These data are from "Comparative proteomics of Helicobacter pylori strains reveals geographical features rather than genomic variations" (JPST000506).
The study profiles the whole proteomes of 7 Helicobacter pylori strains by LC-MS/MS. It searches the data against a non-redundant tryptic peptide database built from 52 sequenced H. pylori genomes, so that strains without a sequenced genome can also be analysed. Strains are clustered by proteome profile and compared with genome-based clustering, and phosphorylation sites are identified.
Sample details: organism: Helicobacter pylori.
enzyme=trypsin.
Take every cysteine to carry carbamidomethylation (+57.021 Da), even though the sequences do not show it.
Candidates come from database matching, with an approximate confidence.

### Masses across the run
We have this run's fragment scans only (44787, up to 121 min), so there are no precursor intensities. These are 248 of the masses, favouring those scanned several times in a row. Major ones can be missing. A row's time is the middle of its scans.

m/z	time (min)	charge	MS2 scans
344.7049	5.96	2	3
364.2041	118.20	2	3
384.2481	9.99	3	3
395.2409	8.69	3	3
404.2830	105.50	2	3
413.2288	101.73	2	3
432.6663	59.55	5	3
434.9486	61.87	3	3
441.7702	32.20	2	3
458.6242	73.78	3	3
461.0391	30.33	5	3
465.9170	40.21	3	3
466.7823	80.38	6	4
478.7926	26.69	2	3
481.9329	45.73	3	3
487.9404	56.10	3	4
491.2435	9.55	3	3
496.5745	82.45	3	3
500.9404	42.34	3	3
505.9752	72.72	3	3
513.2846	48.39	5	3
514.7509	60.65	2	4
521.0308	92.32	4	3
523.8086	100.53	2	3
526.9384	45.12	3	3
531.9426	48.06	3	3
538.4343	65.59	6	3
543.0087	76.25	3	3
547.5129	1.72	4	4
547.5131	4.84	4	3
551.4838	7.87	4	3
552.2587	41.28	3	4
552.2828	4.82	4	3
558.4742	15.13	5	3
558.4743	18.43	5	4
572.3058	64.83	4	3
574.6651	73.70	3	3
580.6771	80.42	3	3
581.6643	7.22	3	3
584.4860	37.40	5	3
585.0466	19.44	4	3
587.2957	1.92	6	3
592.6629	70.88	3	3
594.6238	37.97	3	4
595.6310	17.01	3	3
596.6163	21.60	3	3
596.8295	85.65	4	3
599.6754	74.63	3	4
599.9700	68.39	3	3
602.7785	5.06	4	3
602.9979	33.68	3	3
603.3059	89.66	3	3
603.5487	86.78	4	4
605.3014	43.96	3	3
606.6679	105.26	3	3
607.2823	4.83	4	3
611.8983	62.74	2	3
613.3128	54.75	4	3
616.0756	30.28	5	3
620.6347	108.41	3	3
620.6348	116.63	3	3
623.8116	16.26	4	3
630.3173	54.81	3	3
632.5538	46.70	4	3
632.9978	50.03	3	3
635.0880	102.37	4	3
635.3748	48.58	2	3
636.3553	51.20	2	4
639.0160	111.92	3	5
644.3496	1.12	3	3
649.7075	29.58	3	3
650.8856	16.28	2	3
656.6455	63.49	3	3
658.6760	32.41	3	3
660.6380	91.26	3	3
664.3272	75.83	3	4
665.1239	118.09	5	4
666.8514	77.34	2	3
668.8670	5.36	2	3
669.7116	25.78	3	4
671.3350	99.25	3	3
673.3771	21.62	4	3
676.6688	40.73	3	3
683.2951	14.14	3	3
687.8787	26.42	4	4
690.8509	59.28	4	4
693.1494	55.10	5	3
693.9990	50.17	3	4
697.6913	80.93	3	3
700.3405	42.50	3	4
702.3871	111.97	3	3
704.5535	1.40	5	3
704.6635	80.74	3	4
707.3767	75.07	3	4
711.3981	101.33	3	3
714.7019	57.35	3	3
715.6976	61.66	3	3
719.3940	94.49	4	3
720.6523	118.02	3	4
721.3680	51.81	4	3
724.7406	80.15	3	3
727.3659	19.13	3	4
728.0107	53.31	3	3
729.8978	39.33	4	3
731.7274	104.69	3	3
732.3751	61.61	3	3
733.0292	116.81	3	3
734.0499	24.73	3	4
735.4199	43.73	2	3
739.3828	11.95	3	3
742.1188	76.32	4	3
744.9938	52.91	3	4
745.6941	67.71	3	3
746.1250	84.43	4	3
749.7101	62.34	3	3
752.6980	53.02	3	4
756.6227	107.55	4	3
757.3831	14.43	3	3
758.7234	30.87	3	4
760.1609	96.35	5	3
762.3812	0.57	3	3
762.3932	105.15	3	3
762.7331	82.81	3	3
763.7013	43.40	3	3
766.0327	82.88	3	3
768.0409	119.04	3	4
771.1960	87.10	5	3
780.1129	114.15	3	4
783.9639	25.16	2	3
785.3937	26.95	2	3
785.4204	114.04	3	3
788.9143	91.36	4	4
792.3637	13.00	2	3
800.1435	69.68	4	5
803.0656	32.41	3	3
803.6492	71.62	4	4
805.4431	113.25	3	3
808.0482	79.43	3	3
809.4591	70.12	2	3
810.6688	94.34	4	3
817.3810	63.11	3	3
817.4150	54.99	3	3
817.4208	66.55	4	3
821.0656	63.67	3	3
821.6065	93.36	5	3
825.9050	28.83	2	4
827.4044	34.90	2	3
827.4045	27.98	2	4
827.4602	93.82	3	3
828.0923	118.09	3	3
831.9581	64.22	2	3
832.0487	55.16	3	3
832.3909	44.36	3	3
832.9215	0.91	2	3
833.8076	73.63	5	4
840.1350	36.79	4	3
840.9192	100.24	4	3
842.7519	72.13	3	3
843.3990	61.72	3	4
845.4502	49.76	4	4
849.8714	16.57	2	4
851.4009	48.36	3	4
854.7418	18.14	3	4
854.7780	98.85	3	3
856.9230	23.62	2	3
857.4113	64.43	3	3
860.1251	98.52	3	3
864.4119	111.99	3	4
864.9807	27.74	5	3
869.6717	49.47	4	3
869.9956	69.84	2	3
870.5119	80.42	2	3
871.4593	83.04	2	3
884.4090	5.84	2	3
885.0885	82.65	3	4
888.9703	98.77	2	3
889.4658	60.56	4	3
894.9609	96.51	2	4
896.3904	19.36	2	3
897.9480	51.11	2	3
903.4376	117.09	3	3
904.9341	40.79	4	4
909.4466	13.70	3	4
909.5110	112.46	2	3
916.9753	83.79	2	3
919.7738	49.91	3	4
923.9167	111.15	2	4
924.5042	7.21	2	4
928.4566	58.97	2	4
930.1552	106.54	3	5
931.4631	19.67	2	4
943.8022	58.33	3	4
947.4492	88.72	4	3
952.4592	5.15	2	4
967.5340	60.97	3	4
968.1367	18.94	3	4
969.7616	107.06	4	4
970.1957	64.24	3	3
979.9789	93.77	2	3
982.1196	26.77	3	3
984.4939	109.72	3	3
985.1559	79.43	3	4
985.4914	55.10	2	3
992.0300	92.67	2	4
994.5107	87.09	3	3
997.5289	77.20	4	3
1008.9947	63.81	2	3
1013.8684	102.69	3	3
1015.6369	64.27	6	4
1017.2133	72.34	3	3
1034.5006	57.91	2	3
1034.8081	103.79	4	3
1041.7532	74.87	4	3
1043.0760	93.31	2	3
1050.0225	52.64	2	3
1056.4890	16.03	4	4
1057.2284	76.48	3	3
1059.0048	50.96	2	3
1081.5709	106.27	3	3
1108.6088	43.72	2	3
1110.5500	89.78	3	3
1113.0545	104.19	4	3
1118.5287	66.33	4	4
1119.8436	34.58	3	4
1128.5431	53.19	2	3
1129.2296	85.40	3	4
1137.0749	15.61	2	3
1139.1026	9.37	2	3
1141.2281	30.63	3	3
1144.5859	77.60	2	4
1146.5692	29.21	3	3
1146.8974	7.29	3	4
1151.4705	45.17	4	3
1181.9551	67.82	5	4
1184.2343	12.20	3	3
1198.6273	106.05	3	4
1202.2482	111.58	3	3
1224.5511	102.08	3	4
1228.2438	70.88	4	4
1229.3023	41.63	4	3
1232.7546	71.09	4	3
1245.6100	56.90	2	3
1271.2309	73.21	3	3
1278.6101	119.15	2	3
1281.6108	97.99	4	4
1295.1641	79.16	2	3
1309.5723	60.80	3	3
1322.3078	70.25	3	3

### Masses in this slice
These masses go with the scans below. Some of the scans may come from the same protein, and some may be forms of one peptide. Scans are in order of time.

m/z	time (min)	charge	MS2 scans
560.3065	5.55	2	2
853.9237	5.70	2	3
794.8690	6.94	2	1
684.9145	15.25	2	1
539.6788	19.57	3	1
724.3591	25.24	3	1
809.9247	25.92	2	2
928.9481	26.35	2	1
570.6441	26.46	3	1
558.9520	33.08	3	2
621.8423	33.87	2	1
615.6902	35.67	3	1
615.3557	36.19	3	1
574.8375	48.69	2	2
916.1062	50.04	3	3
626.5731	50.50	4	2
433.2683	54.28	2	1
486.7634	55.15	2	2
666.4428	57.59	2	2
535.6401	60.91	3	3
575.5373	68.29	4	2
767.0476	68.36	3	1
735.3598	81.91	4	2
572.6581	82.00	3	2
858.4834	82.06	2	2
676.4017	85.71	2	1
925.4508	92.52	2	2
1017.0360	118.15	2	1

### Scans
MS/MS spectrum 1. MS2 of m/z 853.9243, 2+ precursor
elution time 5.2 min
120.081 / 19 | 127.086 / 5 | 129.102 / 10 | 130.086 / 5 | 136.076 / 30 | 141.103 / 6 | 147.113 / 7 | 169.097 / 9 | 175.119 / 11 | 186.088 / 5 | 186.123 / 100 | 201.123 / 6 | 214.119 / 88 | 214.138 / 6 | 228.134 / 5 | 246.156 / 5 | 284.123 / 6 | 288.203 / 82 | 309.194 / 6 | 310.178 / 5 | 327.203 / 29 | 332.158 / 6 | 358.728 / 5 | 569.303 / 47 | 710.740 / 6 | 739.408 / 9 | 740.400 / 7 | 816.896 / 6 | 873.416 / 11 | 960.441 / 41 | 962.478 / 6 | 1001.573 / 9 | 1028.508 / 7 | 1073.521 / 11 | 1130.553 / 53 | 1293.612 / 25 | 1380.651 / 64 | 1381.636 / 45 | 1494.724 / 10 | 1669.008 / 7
Ions assigned:
186.12: a2
214.12: b2
288.20: y2
1380.65: y12
1130.55: y10
960.44: y8
136.08: immonium Y
327.20: b3
1293.61: y11
175.12: y1
1073.52: y9
873.42: y7
201.12: int(IS)
309.19: b3-H2O
310.18: b3-NH3
What it could be:
* NVISYGLSSYGYDIR (0.99)

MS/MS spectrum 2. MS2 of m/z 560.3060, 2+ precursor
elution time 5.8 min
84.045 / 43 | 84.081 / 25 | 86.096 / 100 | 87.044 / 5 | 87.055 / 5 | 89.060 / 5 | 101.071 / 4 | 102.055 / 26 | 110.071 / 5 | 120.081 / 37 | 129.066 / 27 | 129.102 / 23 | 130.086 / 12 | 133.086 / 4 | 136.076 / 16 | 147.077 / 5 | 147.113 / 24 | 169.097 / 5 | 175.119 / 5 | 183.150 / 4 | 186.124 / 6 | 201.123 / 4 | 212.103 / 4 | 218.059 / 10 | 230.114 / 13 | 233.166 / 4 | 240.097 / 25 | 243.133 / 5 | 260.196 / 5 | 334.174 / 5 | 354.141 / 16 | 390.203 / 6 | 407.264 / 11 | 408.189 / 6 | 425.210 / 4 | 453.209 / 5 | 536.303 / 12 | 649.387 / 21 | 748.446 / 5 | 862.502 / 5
Ions assigned:
86.10: immonium L/I
84.05: immonium E-H2O
120.08: immonium F
102.06: a1
240.10: b2-H2O
84.08: immonium K-NH3
147.11: y1
129.10: y1-H2O
649.39: y5
354.14: b3-H2O
230.11: a2
130.09: y1-NH3
536.30: y4
407.26: y3
390.20: int(LEF)
87.06: immonium N
260.20: y2
748.45: y6
243.13: int(LE)
862.50: y7
453.21: b4-H2O
101.07: immonium Q
What it could be:
* EQNVLEFLK (0.99)

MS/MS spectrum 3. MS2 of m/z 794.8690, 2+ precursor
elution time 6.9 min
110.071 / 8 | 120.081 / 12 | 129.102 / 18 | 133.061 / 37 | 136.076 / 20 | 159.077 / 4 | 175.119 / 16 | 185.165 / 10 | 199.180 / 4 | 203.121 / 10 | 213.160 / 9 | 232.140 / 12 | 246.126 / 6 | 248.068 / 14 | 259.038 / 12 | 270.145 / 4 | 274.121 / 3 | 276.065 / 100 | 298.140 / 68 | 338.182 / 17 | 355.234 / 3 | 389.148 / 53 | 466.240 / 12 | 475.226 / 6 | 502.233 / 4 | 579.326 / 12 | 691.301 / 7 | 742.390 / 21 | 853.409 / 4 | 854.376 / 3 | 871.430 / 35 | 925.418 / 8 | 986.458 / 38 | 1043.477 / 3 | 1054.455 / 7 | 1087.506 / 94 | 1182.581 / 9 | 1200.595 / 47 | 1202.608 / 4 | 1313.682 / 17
Ions assigned:
276.07: b2
1087.51: y8
389.15: b3
1200.60: y9
986.46: y7
871.43: y6
742.39: y5
136.08: immonium Y
1313.68: y10
338.18: y2
175.12: y1
248.07: a2
579.33: y4
466.24: y3
1182.58: y9-H2O
246.13: int(CL-CO)
502.23: b4
274.12: int(CL)
What it could be:
* DCLLTDEYLQYR (0.99)

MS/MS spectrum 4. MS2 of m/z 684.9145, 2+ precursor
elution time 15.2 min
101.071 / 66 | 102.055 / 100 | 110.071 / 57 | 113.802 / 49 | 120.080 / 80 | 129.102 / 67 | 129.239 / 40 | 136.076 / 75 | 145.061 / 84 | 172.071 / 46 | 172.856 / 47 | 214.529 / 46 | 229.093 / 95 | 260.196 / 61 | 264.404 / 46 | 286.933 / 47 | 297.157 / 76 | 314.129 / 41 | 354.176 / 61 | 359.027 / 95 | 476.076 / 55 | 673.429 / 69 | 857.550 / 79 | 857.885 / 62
Ions assigned:
229.09: b3
857.55: y8
673.43: y6
129.10: y1-H2O
101.07: immonium Q
172.07: b2
What it could be:
* GNGLGLALSLQVVK (0.90)

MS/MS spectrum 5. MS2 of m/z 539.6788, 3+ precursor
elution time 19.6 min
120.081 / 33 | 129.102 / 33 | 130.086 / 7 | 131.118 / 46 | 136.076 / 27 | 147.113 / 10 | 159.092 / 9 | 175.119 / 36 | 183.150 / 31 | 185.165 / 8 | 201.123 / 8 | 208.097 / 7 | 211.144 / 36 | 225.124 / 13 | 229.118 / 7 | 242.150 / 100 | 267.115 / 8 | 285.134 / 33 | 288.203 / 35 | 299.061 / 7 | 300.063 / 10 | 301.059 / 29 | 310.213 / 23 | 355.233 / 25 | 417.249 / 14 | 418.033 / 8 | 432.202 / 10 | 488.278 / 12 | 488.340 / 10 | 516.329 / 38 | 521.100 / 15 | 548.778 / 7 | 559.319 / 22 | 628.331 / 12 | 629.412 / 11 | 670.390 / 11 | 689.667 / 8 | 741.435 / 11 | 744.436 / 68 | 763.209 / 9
Ions assigned:
242.15: b2
175.12: y1
355.23: b3
310.21: int(IVP)
225.12: b2-NH3
741.44: y6
670.39: y5
What it could be:
* LQIVPIVIAPLRER (0.75)

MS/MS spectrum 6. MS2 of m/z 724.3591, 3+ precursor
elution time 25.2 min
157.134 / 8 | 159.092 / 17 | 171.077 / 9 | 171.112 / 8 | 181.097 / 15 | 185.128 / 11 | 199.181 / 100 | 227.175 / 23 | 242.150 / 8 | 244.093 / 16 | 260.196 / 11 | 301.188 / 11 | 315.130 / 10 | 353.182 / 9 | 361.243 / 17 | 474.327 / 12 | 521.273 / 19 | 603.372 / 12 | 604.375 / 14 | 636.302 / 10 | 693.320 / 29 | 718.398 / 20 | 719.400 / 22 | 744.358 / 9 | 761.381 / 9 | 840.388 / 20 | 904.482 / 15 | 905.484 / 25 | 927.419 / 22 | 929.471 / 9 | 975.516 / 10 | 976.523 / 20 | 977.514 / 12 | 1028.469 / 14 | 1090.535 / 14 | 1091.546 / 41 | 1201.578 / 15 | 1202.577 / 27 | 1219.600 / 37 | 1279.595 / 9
Ions assigned:
693.32: y7
927.42: y9
840.39: y8
521.27: y5
1028.47: y10
301.19: y3
185.13: b2
636.30: y6
744.36: b7-NH3
1279.60: y13-H2O
761.38: b7
157.13: a2
What it could be:
* IANDYALLPTATSFGN[Deamidated]GYGPK (0.90)

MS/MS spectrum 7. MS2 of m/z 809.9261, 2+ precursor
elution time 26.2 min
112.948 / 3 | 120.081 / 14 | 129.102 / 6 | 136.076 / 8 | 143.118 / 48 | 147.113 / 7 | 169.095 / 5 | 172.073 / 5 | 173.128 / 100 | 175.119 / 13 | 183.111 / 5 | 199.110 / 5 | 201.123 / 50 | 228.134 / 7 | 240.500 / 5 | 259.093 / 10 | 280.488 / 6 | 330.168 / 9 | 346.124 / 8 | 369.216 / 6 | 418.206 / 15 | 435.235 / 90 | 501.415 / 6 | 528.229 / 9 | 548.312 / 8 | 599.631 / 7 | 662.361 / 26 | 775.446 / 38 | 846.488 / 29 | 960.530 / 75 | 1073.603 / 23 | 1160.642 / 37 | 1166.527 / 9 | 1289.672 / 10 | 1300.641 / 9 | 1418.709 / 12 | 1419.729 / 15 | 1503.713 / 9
Ions assigned:
173.13: a2
435.24: y3
960.53: y8
201.12: b2
775.45: y6
1160.64: y10
846.49: y7
662.36: y5
1073.60: y9
418.21: y3-NH3
175.12: y1
1418.71: y12
259.09: int(EE)
1289.67: y11
528.23: b5-H2O
330.17: b3
548.31: y4
346.12: int(EES)
136.08: immonium Y
228.13: int(LN)
183.11: b2-H2O
What it could be:
* SIEESLNALNIPYR (0.99)

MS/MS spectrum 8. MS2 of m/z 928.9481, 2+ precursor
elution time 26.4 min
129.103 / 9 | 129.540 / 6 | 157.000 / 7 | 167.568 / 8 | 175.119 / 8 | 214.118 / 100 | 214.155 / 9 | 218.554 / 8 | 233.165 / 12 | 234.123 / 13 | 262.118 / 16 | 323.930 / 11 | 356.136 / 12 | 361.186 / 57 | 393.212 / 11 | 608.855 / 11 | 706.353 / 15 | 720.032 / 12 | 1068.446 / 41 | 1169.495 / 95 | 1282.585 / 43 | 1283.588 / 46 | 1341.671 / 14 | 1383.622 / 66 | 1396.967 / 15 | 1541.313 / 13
Ions assigned:
214.12: b2
1169.50: y10
1383.62: y12
361.19: b3
1283.59: y11 M+1
1282.59: y11
1068.45: y9
262.12: int(NF)
706.35: y6
234.12: int(NF-CO)
175.12: y1
What it could be:
* VNFITITCSDTDMALR (0.99)

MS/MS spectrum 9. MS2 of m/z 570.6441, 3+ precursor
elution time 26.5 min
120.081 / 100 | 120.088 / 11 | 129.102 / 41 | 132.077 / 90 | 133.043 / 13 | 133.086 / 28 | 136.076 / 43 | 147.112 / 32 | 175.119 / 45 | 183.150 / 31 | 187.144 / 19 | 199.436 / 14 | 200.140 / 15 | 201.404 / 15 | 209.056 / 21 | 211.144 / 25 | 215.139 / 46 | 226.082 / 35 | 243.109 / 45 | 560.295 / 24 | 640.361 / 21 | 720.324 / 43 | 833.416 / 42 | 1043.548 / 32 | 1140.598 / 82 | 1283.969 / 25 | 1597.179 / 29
Ions assigned:
120.08: immonium F
1140.60: y9
215.14: int(TL)
175.12: y1
243.11: b2
720.32: y5
833.42: y6
226.08: b2-NH3
1043.55: y8
183.15: int(IP-CO)
211.14: int(IP)
560.30: y4
187.14: int(TL-CO)
133.04: immonium C(cam)
What it could be:
* NQTLIPPLLCTFHR (0.99)

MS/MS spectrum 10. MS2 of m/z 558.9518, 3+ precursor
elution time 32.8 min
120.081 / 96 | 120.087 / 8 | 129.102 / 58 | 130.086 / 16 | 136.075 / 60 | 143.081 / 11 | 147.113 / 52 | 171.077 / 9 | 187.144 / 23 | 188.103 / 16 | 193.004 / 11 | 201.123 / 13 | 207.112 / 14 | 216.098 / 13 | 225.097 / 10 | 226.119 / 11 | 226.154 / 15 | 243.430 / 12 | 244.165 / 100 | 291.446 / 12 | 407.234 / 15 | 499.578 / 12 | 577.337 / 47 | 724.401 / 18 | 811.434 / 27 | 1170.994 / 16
Ions assigned:
244.17: y2
120.08: immonium F
136.08: immonium Y
129.10: y1-H2O
147.11: y1
577.34: y5
811.43: y7
724.40: y6
130.09: y1-NH3
188.10: a2
226.15: y2-H2O
201.12: int(IS)
216.10: b2
What it could be:
* NTYDVSAISFGLYPK (0.99)

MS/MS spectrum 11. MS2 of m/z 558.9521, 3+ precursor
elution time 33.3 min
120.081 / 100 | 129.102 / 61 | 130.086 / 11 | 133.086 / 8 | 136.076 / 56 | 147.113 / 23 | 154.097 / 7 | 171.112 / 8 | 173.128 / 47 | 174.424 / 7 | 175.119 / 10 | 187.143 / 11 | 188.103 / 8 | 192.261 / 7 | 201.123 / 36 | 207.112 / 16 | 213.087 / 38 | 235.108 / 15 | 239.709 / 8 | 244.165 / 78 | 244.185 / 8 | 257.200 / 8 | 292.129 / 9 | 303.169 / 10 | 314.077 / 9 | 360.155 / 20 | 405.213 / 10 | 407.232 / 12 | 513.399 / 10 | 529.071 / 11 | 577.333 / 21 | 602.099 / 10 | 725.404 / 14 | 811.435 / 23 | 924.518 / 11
Same precursor as scan 10. Recurring here: scan 10's y1, y2, y5 and y7.
Ions assigned:
120.08: immonium F
244.17: y2
129.10: y1-H2O
136.08: immonium Y
173.13: int(IS-CO)
201.12: int(IS)
811.44: y7
147.11: y1
577.33: y5
207.11: int(SF-CO)
235.11: int(SF)
407.23: y3
130.09: y1-NH3
924.52: y8
405.21: int(ISFG)
292.13: int(SFG)
188.10: a2
171.11: int(GL)
What it could be:
* NTYDVSAISFGLYPK (0.90)

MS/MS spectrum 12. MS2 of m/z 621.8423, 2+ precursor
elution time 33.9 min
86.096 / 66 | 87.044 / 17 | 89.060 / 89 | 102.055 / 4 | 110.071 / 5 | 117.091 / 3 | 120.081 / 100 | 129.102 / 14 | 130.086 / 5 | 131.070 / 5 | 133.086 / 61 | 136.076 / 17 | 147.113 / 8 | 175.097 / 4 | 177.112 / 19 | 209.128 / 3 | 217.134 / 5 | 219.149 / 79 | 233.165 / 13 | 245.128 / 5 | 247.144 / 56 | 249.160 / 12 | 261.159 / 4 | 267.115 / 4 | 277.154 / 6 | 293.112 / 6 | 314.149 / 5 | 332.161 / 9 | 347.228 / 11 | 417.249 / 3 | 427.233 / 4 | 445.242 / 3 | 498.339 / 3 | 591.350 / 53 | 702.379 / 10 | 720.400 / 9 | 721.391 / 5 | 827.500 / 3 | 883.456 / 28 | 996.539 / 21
Ions assigned:
120.08: immonium F
219.15: a2
86.10: immonium L/I
247.14: b2
591.35: y5
883.46: y7
996.54: y8
136.08: immonium Y
129.10: y1-H2O
233.17: int(FI-CO)
249.16: int(IY-CO)
347.23: y3
702.38: y6-H2O
720.40: y6
332.16: int(PFS)
147.11: y1
293.11: int(YE)
277.15: int(IY)
217.13: int(PF-CO)
314.15: int(PFS-H2O)
130.09: y1-NH3
245.13: int(PF)
261.16: int(FI)
102.06: immonium E
445.24: int(PFSL)
What it could be:
* VFIYEPFSLK (0.99)

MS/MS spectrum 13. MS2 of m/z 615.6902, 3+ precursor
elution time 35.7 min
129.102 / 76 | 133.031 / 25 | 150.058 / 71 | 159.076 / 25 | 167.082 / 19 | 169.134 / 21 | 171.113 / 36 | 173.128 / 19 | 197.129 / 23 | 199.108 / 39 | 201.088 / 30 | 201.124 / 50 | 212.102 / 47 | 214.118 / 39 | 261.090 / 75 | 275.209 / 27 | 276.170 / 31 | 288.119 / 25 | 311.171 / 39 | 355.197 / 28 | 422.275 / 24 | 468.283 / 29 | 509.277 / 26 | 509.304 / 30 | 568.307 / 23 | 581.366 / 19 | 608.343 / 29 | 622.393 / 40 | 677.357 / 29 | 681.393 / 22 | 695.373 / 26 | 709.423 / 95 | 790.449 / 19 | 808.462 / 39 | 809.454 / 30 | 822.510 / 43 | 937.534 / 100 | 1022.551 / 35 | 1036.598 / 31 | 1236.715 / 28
Ions assigned:
937.53: y8
709.42: y6
129.10: y1-H2O
201.12: int(SL)
212.10: int(PN)
822.51: y7
622.39: y5
808.46: b8
199.11: int(PT)
214.12: int(NV)
311.17: int(PNV)
171.11: int(PT-CO)
1022.55: b10
1036.60: y9
276.17: int(FK)
509.30: y4
677.36: b7-H2O
608.34: b6
1236.72: y11
275.21: y2
509.28: b5
695.37: b7
422.28: y3
197.13: b2
169.13: a2
173.13: int(SL-CO)
790.45: b8-H2O
What it could be:
* VPTPNVSLVDLSLSFKK picked at isotope +1 (0.98)

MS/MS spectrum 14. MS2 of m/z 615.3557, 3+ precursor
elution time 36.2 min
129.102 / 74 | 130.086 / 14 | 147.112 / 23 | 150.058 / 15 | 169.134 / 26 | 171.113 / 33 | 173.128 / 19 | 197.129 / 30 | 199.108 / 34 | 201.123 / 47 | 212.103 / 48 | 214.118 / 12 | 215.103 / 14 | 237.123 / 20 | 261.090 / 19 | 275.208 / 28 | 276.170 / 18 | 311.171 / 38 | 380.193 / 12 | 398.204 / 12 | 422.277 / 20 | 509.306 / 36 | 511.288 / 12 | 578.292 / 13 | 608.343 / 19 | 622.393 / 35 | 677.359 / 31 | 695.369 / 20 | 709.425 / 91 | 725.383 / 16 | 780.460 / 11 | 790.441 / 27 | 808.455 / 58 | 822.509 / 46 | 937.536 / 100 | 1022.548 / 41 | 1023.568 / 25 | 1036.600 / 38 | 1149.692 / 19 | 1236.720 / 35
Ions assigned:
937.54: y8
709.43: y6
129.10: y1-H2O
808.46: b8
212.10: int(PN)
201.12: int(SL)
822.51: y7
1022.55: b10
311.17: int(PNV)
1036.60: y9
509.31: y4
622.39: y5
1236.72: y11
199.11: int(PT)
171.11: int(PT-CO)
677.36: b7-H2O
197.13: b2
275.21: y2
790.44: b8-H2O
169.13: a2
147.11: y1
695.37: b7
422.28: y3
608.34: b6
1149.69: y10
173.13: int(SL-CO)
276.17: int(FK)
215.10: int(VD)
130.09: y1-NH3
511.29: int(PNVSL)
398.20: int(PNVS)
214.12: int(NV)
780.46: a8
What it could be:
* VPTPNVSLVDLSLSFKK (0.99)

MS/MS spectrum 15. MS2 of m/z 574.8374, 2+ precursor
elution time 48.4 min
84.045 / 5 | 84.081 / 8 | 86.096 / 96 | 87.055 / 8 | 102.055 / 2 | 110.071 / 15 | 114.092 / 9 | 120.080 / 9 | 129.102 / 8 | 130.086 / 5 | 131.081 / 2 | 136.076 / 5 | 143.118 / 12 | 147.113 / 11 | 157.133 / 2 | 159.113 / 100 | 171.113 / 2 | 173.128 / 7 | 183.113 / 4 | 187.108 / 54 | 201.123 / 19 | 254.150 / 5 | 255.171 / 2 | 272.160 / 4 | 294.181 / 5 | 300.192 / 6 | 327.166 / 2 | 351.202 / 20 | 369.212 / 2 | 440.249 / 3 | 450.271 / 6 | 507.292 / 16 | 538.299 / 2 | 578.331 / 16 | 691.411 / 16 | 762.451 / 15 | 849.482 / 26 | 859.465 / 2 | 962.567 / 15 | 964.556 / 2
Ions assigned:
159.11: a2
86.10: immonium L/I
187.11: b2
849.48: y9
351.20: y3
201.12: int(LS)
691.41: y7
578.33: y6
507.29: y5
962.57: y10
762.45: y8
147.11: y1
120.08: immonium F
84.08: immonium K-NH3
129.10: y1-H2O
173.13: int(LS-CO)
450.27: y4
300.19: b3
254.15: int(LSA-H2O)
294.18: y2
130.09: y1-NH3
272.16: int(LSA)
183.11: int(LS-H2O)
440.25: b5-H2O
369.21: b4-H2O
What it could be:
* SVLSALAGVGFK (0.99)

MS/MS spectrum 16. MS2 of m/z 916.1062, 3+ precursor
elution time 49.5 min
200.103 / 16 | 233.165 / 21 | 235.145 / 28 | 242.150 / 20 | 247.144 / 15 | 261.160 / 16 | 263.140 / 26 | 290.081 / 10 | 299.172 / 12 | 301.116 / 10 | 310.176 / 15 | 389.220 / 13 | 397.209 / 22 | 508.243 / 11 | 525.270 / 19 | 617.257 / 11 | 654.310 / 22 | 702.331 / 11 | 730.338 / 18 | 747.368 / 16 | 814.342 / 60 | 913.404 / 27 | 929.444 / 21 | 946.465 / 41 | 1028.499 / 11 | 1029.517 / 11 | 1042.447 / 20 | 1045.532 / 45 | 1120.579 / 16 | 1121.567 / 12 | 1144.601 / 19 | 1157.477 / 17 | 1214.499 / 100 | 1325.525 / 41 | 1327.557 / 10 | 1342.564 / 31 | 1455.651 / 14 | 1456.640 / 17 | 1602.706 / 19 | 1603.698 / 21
Ions assigned:
1214.50: y10
814.34: y6
1045.53: b10
1325.53: y11-NH3
946.47: b9
1342.56: y11
235.15: a2
913.40: y7
263.14: b2
397.21: y3
654.31: y5
1603.70: y13 M+1
233.17: int(FL-CO)
929.44: b9-NH3
1042.45: y8
242.15: int(LQ)
1144.60: b11
525.27: y4
1602.71: y13
730.34: b7-NH3
1157.48: y9
747.37: b7
200.10: int(AQ)
261.16: int(FL)
247.14: int(VF)
310.18: y2
1455.65: y12
389.22: int(FLQ)
299.17: int(AQV)
1028.50: b10-NH3
617.26: b6-NH3
508.24: y4-NH3
301.12: int(NEG)
290.08: int(CE)
What it could be:
* VYANEGIAQVVFLQGDEVCEQSYK (0.99)

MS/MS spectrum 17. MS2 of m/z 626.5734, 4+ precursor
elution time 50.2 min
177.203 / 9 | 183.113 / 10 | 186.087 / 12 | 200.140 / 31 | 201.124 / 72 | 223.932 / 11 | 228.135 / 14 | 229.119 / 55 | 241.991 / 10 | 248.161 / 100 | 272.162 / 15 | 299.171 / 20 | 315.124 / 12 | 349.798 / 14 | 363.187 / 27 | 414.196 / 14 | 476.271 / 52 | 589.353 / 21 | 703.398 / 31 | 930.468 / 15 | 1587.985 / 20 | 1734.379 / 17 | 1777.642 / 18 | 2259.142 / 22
Ions assigned:
248.16: y2
201.12: a2
229.12: b2
476.27: y4
200.14: int(NL-CO)
703.40: y6
363.19: y3
589.35: y5
299.17: int(NAL)
228.14: int(NL)
414.20: b4
186.09: int(NA)
What it could be:
* VENALLTTIHSYTNDQNLLDTK (0.90)

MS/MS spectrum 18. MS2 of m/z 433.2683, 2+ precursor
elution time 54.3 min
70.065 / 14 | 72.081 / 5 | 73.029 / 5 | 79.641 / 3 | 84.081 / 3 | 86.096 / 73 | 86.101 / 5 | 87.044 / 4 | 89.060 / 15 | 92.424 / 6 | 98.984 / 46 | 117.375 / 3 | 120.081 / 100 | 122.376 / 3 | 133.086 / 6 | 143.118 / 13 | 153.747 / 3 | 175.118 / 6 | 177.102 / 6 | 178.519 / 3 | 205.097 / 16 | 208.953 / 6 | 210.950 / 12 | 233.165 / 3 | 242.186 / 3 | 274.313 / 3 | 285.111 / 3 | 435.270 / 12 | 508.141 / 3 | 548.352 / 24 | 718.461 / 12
Ions assigned:
120.08: immonium F
86.10: immonium L/I
548.35: y4
205.10: b2
435.27: y3
718.46: y6
175.12: y1
177.10: a2
What it could be:
* FGLLFLR (0.99)

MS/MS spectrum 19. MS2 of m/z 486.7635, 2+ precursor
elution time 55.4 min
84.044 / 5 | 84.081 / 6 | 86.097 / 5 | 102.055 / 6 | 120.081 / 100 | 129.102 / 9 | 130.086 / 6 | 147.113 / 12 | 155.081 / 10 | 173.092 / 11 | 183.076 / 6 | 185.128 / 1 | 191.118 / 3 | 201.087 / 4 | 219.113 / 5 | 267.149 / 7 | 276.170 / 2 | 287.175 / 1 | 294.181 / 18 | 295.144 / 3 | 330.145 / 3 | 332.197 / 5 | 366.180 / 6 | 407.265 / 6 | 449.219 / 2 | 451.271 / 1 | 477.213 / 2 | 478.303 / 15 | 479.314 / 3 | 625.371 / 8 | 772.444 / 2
Ions assigned:
120.08: immonium F
294.18: y2
478.30: y4
147.11: y1
173.09: a2
129.10: y1-H2O
625.37: y5
267.15: int(FF-CO)
84.08: immonium K-NH3
407.27: y3
102.06: a1
183.08: b2-H2O
366.18: int(AFF)
130.09: y1-NH3
219.11: int(AF)
86.10: immonium L/I
84.04: immonium E-H2O
332.20: int(FAL)
201.09: b2
330.15: b3-H2O
295.14: int(FF)
191.12: int(AF-CO)
276.17: y2-H2O
477.21: b4-H2O
772.44: y6
185.13: int(AL)
What it could be:
* EAFFALFK (0.99)

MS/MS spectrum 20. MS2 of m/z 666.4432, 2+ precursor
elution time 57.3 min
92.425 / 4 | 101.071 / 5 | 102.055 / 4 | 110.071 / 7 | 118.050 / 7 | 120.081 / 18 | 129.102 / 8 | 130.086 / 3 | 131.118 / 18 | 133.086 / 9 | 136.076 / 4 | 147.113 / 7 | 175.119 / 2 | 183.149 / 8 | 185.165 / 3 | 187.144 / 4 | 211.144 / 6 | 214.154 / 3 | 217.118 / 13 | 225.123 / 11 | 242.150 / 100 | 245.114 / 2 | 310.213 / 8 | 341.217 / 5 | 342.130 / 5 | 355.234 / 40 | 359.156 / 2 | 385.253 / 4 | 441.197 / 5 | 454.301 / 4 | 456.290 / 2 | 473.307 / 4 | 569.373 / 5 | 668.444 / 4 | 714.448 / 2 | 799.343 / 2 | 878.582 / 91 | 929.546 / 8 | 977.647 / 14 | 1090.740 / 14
Ions assigned:
242.15: b2
878.58: y8
355.23: b3
1090.74: y10
977.65: y9
225.12: b2-NH3
310.21: int(IVP)
183.15: int(PI-CO)
211.14: int(PI)
341.22: int(QIV)
569.37: y5
101.07: immonium Q
668.44: y6
385.25: y3
454.30: b4
214.15: a2
175.12: y1
456.29: y4
What it could be:
* LQIVPIVIAPLR (0.99)

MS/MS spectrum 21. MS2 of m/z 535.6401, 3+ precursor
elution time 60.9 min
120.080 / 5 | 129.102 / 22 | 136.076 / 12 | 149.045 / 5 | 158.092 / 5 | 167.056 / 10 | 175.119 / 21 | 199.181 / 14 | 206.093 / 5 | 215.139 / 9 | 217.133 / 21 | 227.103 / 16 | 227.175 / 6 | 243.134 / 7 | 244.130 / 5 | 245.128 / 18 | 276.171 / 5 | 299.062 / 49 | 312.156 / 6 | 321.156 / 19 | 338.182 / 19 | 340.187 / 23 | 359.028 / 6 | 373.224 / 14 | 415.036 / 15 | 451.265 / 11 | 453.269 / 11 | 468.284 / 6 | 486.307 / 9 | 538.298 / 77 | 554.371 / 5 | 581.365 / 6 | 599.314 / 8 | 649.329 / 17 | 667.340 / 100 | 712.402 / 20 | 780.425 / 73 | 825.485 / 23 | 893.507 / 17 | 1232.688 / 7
Ions assigned:
667.34: y5
538.30: y4
780.43: y6
340.19: int(PEL)
825.49: b7
175.12: y1
217.13: a2
712.40: b6
338.18: y2
321.16: y2-NH3
245.13: b2
649.33: y5-H2O
893.51: y7
227.10: int(PE)
199.18: int(LL-CO)
373.22: b3
136.08: immonium Y
451.27: y3
453.27: int(PELL)
215.14: int(EL-CO)
599.31: b5
1232.69: y10
243.13: int(EL)
227.18: int(LL)
468.28: int(KPEL)
120.08: immonium F
158.09: y1-NH3
276.17: int(FK)
What it could be:
* PFKPELLLESIYR (0.99)

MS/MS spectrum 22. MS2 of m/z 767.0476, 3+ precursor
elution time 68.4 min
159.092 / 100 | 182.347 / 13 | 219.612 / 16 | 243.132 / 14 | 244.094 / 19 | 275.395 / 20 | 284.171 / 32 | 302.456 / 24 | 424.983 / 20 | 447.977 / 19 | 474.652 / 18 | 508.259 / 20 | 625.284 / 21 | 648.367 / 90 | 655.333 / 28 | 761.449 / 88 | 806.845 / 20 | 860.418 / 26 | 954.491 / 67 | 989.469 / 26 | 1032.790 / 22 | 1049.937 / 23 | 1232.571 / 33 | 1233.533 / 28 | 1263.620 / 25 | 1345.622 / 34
Ions assigned:
159.09: immonium W
954.49: y7
1345.62: b12
1232.57: b11
284.17: y2
655.33: y5
989.47: b9
860.42: b8
508.26: y4
244.09: int(EN)
219.61: b4-H2O++
243.13: int(LE)
What it could be:
* DSRPFGSLENELWLFSHHK (0.90)

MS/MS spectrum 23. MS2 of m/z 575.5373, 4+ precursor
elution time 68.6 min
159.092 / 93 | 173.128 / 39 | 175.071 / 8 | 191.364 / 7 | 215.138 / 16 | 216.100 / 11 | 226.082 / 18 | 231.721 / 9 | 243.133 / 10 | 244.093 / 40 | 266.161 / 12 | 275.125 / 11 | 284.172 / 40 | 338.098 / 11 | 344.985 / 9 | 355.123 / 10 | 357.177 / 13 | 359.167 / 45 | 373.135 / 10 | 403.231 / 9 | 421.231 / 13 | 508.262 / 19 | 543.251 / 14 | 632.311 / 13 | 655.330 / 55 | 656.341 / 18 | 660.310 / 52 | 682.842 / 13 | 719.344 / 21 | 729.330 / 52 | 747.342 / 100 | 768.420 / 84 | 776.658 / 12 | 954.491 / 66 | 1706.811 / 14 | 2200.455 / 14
The same neutral mass as scan 22, in a different charge state and at about the same time. Shared peaks include scan 22's y2, y4, y5 and y7.
Ions assigned:
747.34: b7
159.09: immonium W
768.42: y6
954.49: y7
655.33: y5
729.33: b7-H2O
660.31: b6
359.17: b3
284.17: y2
244.09: int(EN)
719.34: a7
508.26: y4
226.08: int(EN-H2O)
215.14: int(LE-CO)
543.25: b10-H2O++
632.31: a6
357.18: int(LEN)
421.23: y3
266.16: y2-H2O
275.13: int(HH)
216.10: int(EN-CO)
243.13: int(LE)
373.14: int(ENE)
355.12: int(ENE-H2O)
175.07: a2
What it could be:
* DSRPFGSLENELWLFSHHK (0.99)

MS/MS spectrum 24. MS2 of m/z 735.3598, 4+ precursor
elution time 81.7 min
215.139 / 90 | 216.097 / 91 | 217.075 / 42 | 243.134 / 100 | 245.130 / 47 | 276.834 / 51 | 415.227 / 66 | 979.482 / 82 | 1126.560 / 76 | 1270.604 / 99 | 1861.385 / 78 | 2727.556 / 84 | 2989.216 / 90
Ions assigned:
1270.60: y11
216.10: b2
979.48: b9
1126.56: b10
What it could be:
* TNPTHSLLDFLNESVLDTHNTENAQK (0.60)

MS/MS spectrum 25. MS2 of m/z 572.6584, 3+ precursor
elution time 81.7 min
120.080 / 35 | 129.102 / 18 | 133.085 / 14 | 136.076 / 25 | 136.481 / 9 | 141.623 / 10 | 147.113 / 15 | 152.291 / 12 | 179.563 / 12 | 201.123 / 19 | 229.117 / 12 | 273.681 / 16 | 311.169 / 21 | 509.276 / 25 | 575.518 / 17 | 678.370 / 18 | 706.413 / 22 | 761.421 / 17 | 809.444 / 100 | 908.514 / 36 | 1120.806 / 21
Relative to scan 14, this peptide measures about 128.09 Da lighter. Recurring here: scan 14's y1. Moved by the same mass: that scan's y8 to 809.44 (y7 here), y9 to 908.51 (y8 here).
Ions assigned:
809.44: y7
908.51: y8
120.08: immonium F
509.28: b5
311.17: int(PNV)
201.12: int(SL)
129.10: y1-H2O
147.11: y1
229.12: int(DL)
What it could be:
* VPTPNVSLVDLSLSFK (0.90)

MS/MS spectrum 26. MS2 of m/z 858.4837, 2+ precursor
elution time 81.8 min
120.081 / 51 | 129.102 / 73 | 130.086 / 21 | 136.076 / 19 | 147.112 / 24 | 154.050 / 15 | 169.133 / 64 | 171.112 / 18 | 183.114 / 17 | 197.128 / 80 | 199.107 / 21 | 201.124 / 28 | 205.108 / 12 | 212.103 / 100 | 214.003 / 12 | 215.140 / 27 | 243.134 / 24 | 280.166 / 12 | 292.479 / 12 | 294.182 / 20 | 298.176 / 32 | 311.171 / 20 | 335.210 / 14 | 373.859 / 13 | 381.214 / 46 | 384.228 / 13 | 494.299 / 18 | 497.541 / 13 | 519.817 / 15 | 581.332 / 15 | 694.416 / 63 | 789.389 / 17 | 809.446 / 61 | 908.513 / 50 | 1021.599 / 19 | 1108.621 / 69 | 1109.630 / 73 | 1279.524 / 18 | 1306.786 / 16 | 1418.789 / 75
Same neutral mass as scan 25, at another charge and at about the same time. The peaks in common include that scan's y1, y7 and y8.
Ions assigned:
212.10: int(PN)
197.13: b2
1418.79: y13
1109.63: y10 M+1
129.10: y1-H2O
1108.62: y10
169.13: a2
694.42: y6
809.45: y7
120.08: immonium F
908.51: y8
381.21: y3
298.18: b3
201.12: int(SL)
147.11: y1
199.11: int(PT)
130.09: y1-NH3
294.18: y2
311.17: int(PNV)
1021.60: y9
171.11: int(PT-CO)
494.30: y4
183.11: int(SL-H2O)
581.33: y5
280.17: b3-H2O
What it could be:
* VPTPNVSLVDLSLSFK (0.99)

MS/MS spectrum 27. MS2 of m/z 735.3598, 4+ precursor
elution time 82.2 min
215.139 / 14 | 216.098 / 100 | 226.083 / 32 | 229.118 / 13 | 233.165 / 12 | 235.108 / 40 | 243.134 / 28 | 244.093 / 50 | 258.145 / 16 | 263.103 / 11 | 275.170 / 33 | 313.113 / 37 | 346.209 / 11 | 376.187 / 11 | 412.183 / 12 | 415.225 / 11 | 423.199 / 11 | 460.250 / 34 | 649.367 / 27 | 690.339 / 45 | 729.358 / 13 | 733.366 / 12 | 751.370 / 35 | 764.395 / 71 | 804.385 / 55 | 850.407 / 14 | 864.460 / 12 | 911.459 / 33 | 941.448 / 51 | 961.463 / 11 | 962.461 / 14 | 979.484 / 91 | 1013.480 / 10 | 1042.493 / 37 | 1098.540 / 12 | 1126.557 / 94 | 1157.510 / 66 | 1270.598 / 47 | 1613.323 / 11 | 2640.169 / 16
Ions assigned:
216.10: b2
1126.56: b10
979.48: b9
1157.51: y10
804.39: y7
941.45: y8
244.09: int(NE)
1270.60: y11
690.34: y6
235.11: int(DF-CO)
1042.49: y9
751.37: b7
460.25: y4
275.17: y2
226.08: int(NE-H2O)
649.37: int(PTHSLL)
258.15: y2-NH3
850.41: y15++
962.46: b9-NH3
229.12: int(LD)
864.46: b8
733.37: b7-H2O
346.21: y3
376.19: b7++
263.10: int(DF)
423.20: int(PTHS)
961.46: b9-H2O
What it could be:
* TNPTHSLLDFLNESVLDTHNTENAQK (0.99)

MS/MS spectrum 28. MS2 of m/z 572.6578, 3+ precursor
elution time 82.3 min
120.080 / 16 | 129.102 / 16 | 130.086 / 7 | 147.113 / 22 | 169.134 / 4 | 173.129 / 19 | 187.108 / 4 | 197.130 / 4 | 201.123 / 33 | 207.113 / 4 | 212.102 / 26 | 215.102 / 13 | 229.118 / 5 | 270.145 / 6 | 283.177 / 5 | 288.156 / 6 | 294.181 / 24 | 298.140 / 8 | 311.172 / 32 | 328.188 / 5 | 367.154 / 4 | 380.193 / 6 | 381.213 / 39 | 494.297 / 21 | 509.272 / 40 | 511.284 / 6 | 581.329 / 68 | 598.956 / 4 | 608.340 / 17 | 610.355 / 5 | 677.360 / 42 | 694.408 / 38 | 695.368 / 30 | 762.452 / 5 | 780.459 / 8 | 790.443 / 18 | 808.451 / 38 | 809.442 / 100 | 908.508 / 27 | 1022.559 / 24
The same neutral mass as scan 26, at another charge and at about the same time. Shared peaks include scan 26's y1, y2, y3, y4, y5, y6, y7 and y8.
Ions assigned:
809.44: y7
581.33: y5
677.36: b7-H2O
509.27: b5
381.21: y3
694.41: y6
808.45: b8
201.12: int(SL)
311.17: int(PNV)
695.37: b7
908.51: y8
212.10: int(PN)
1022.56: b10
294.18: y2
147.11: y1
494.30: y4
173.13: int(SL-CO)
790.44: b8-H2O
608.34: b6
129.10: y1-H2O
120.08: immonium F
215.10: int(VD)
780.46: a8
130.09: y1-NH3
511.28: int(PNVSL)
270.15: int(SLS-H2O)
288.16: int(SLS)
229.12: int(DL)
328.19: int(LVD)
610.36: int(PNVSLV)
169.13: a2
187.11: int(VS)
197.13: b2
What it could be:
* VPTPNVSLVDLSLSFK (0.98)

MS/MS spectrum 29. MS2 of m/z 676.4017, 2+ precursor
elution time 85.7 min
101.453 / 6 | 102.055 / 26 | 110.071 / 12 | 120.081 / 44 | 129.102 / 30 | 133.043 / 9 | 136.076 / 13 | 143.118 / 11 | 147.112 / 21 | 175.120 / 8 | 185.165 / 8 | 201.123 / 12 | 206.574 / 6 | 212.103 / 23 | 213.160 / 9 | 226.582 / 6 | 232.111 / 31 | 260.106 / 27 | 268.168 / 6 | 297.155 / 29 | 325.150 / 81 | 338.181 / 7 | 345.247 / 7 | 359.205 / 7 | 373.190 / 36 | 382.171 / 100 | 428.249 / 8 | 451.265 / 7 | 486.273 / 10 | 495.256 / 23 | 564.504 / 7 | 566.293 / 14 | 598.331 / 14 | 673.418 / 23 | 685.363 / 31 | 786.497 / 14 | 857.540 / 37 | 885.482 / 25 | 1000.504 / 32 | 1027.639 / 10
Ions assigned:
382.17: b5
325.15: b4
857.54: y8
129.10: y1-H2O
297.16: a4
495.26: b6
673.42: y6
147.11: y1
566.29: b7
786.50: y7
1027.64: y10
428.25: int(SLQV)
345.25: y3
What it could be:
* GN[Ammonia-loss]GLGLALSLQVVK (0.70)

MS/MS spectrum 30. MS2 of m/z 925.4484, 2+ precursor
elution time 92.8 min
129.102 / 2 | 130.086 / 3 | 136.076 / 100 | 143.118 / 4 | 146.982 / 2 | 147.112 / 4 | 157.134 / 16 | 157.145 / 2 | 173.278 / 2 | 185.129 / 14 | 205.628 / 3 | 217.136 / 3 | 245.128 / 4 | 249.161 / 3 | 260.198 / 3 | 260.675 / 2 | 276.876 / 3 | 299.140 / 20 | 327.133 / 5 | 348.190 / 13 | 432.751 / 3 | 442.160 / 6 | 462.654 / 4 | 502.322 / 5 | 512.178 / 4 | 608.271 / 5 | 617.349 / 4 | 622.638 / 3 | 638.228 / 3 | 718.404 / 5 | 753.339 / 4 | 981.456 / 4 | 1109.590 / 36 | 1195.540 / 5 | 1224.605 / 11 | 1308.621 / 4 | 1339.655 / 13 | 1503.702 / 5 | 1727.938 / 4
Ions assigned:
136.08: immonium Y
1109.59: y9
299.14: int(YY-CO)
157.13: a2
185.13: b2
1339.66: y11
348.19: b3
1224.61: y10
442.16: int(YYD)
327.13: int(YY)
608.27: b5-H2O
502.32: y4
718.40: y6
147.11: y1
245.13: int(PF)
617.35: y5
130.09: y1-NH3
260.20: y2
217.14: int(PF-CO)
129.10: y1-H2O
What it could be:
* ALYYDDPFFTDELIK (0.99)

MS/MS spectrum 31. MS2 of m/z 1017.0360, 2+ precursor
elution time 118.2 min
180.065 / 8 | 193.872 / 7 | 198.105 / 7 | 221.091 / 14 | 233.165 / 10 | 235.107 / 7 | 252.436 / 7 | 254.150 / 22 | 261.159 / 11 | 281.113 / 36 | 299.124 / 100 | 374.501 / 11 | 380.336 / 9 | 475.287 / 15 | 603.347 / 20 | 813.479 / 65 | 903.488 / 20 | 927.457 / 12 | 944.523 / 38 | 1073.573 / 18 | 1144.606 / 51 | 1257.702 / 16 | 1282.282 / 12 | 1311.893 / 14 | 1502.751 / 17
Ions assigned:
813.48: y7
1144.61: y10
944.52: y8
254.15: b3-H2O
603.35: y5
1073.57: y9
1257.70: y11
475.29: y4
261.16: int(IF)
233.17: int(IF-CO)
What it could be:
* GTIFLDEIAEMPLQLQSK (0.45)
* GTIFLDEIAEMPIQLQSK (0.45)

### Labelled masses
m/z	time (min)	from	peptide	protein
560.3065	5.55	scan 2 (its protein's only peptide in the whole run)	EQNVLEFLK	Type II restriction endonuclease (A0ABD7CEL3) (rests on one peptide)
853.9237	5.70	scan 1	NVISYGLSSYGYDIR	dcd
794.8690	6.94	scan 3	DCLLTDEYLQYR	mqnD
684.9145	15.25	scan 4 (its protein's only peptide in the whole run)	GNGLGLALSLQVVK	flgS (rests on one peptide)
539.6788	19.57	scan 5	LQIVPIVIAPLRER (uncertain)	Sigma-54-dependent Fis family transcriptional regulator (A0AAE7AQQ3), if the peptide is right
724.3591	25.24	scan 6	IANDYALLPTATSFGN[Deamidated]GYGPK	mqnD
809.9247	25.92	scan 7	SIEESLNALNIPYR	uvrD
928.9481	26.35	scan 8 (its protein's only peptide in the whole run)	VNFITITCSDTDMALR	DUF262 domain-containing protein (A0A1Q9JAC6) (rests on one peptide)
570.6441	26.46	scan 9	NQTLIPPLLCTFHR	uvrD
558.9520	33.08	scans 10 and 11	NTYDVSAISFGLYPK	mqnD
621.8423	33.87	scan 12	VFIYEPFSLK	cagb
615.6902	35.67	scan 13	VPTPNVSLVDLSLSFKK picked at isotope +1	Glyceraldehyde-3-phosphate dehydrogenase (A0ABD4B6X4)
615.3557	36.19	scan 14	VPTPNVSLVDLSLSFKK	Glyceraldehyde-3-phosphate dehydrogenase (A0ABD4B6X4)
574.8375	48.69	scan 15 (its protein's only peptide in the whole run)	SVLSALAGVGFK	proC (rests on one peptide)
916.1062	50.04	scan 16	VYANEGIAQVVFLQGDEVCEQSYK	dcd
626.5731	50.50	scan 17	VENALLTTIHSYTNDQNLLDTK	Glyceraldehyde-3-phosphate dehydrogenase (A0ABD4B6X4)
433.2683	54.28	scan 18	FGLLFLR	uvrD
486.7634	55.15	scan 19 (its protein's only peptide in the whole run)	EAFFALFK	Polyisoprenoid-binding protein (A0A518YG59) (rests on one peptide)
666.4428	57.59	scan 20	LQIVPIVIAPLR	Sigma-54-dependent Fis family transcriptional regulator (A0AAE7AQQ3)
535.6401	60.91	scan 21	PFKPELLLESIYR	Sigma-54-dependent Fis family transcriptional regulator (A0AAE7AQQ3)
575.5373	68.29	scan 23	DSRPFGSLENELWLFSHHK	coaBC
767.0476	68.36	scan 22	DSRPFGSLENELWLFSHHK	coaBC
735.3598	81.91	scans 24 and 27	TNPTHSLLDFLNESVLDTHNTENAQK	uvrD
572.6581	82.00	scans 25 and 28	VPTPNVSLVDLSLSFK	Glyceraldehyde-3-phosphate dehydrogenase (A0ABD4B6X4)
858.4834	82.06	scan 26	VPTPNVSLVDLSLSFK	Glyceraldehyde-3-phosphate dehydrogenase (A0ABD4B6X4)
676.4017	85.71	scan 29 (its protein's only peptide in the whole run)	GN[Ammonia-loss]GLGLALSLQVVK (uncertain)	flgS, if the peptide is right (rests on one peptide)
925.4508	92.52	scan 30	ALYYDDPFFTDELIK	cagb
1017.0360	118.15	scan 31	GTIFLDEIAEMPLQLQSK (I or L uncertain)	Sigma-54-dependent Fis family transcriptional regulator (A0AAE7AQQ3)

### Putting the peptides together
- Scans 1 and 16: 2 peptides of dCTP deaminase (dcd, Q9ZKD0). These scans cover residues 30-44 and 146-169 of its 188 residues.
- Scans 3, 6, 10 and 11: 3 peptides of 1,4-dihydroxy-6-naphtoate synthase (mqnD, A0ABD7CAJ2). These scans cover residues 50-85 and 274-285 of its 287 residues.
- Scans 7, 9, 18 and 27: 4 peptides of DNA 3'-5' helicase (uvrD, A0A7K1NZJ7). These scans cover residues 82-102, 347-360 and 504-529 of its 682 residues. Scan 24 may belong here too.
- Scans 12 and 30: 2 peptides of Cag pathogenicity island protein Cagb (cagb, D3XNT2). These scans cover residues 285-294 and 687-701 of its 772 residues.
- Scans 13, 14, 17, 25, 26 and 28: 3 peptides of Glyceraldehyde-3-phosphate dehydrogenase (AM496_01705, A0ABD4B6X4). These scans cover residues 167-188 and 231-247 of its 330 residues.
- Scans 20, 21 and 31: 3 peptides of Sigma-54-dependent Fis family transcriptional regulator (HK440_04095, A0AAE7AQQ3). These scans cover residues 99-111, 230-247 and 297-308 of its 381 residues. Scan 5 may belong here too.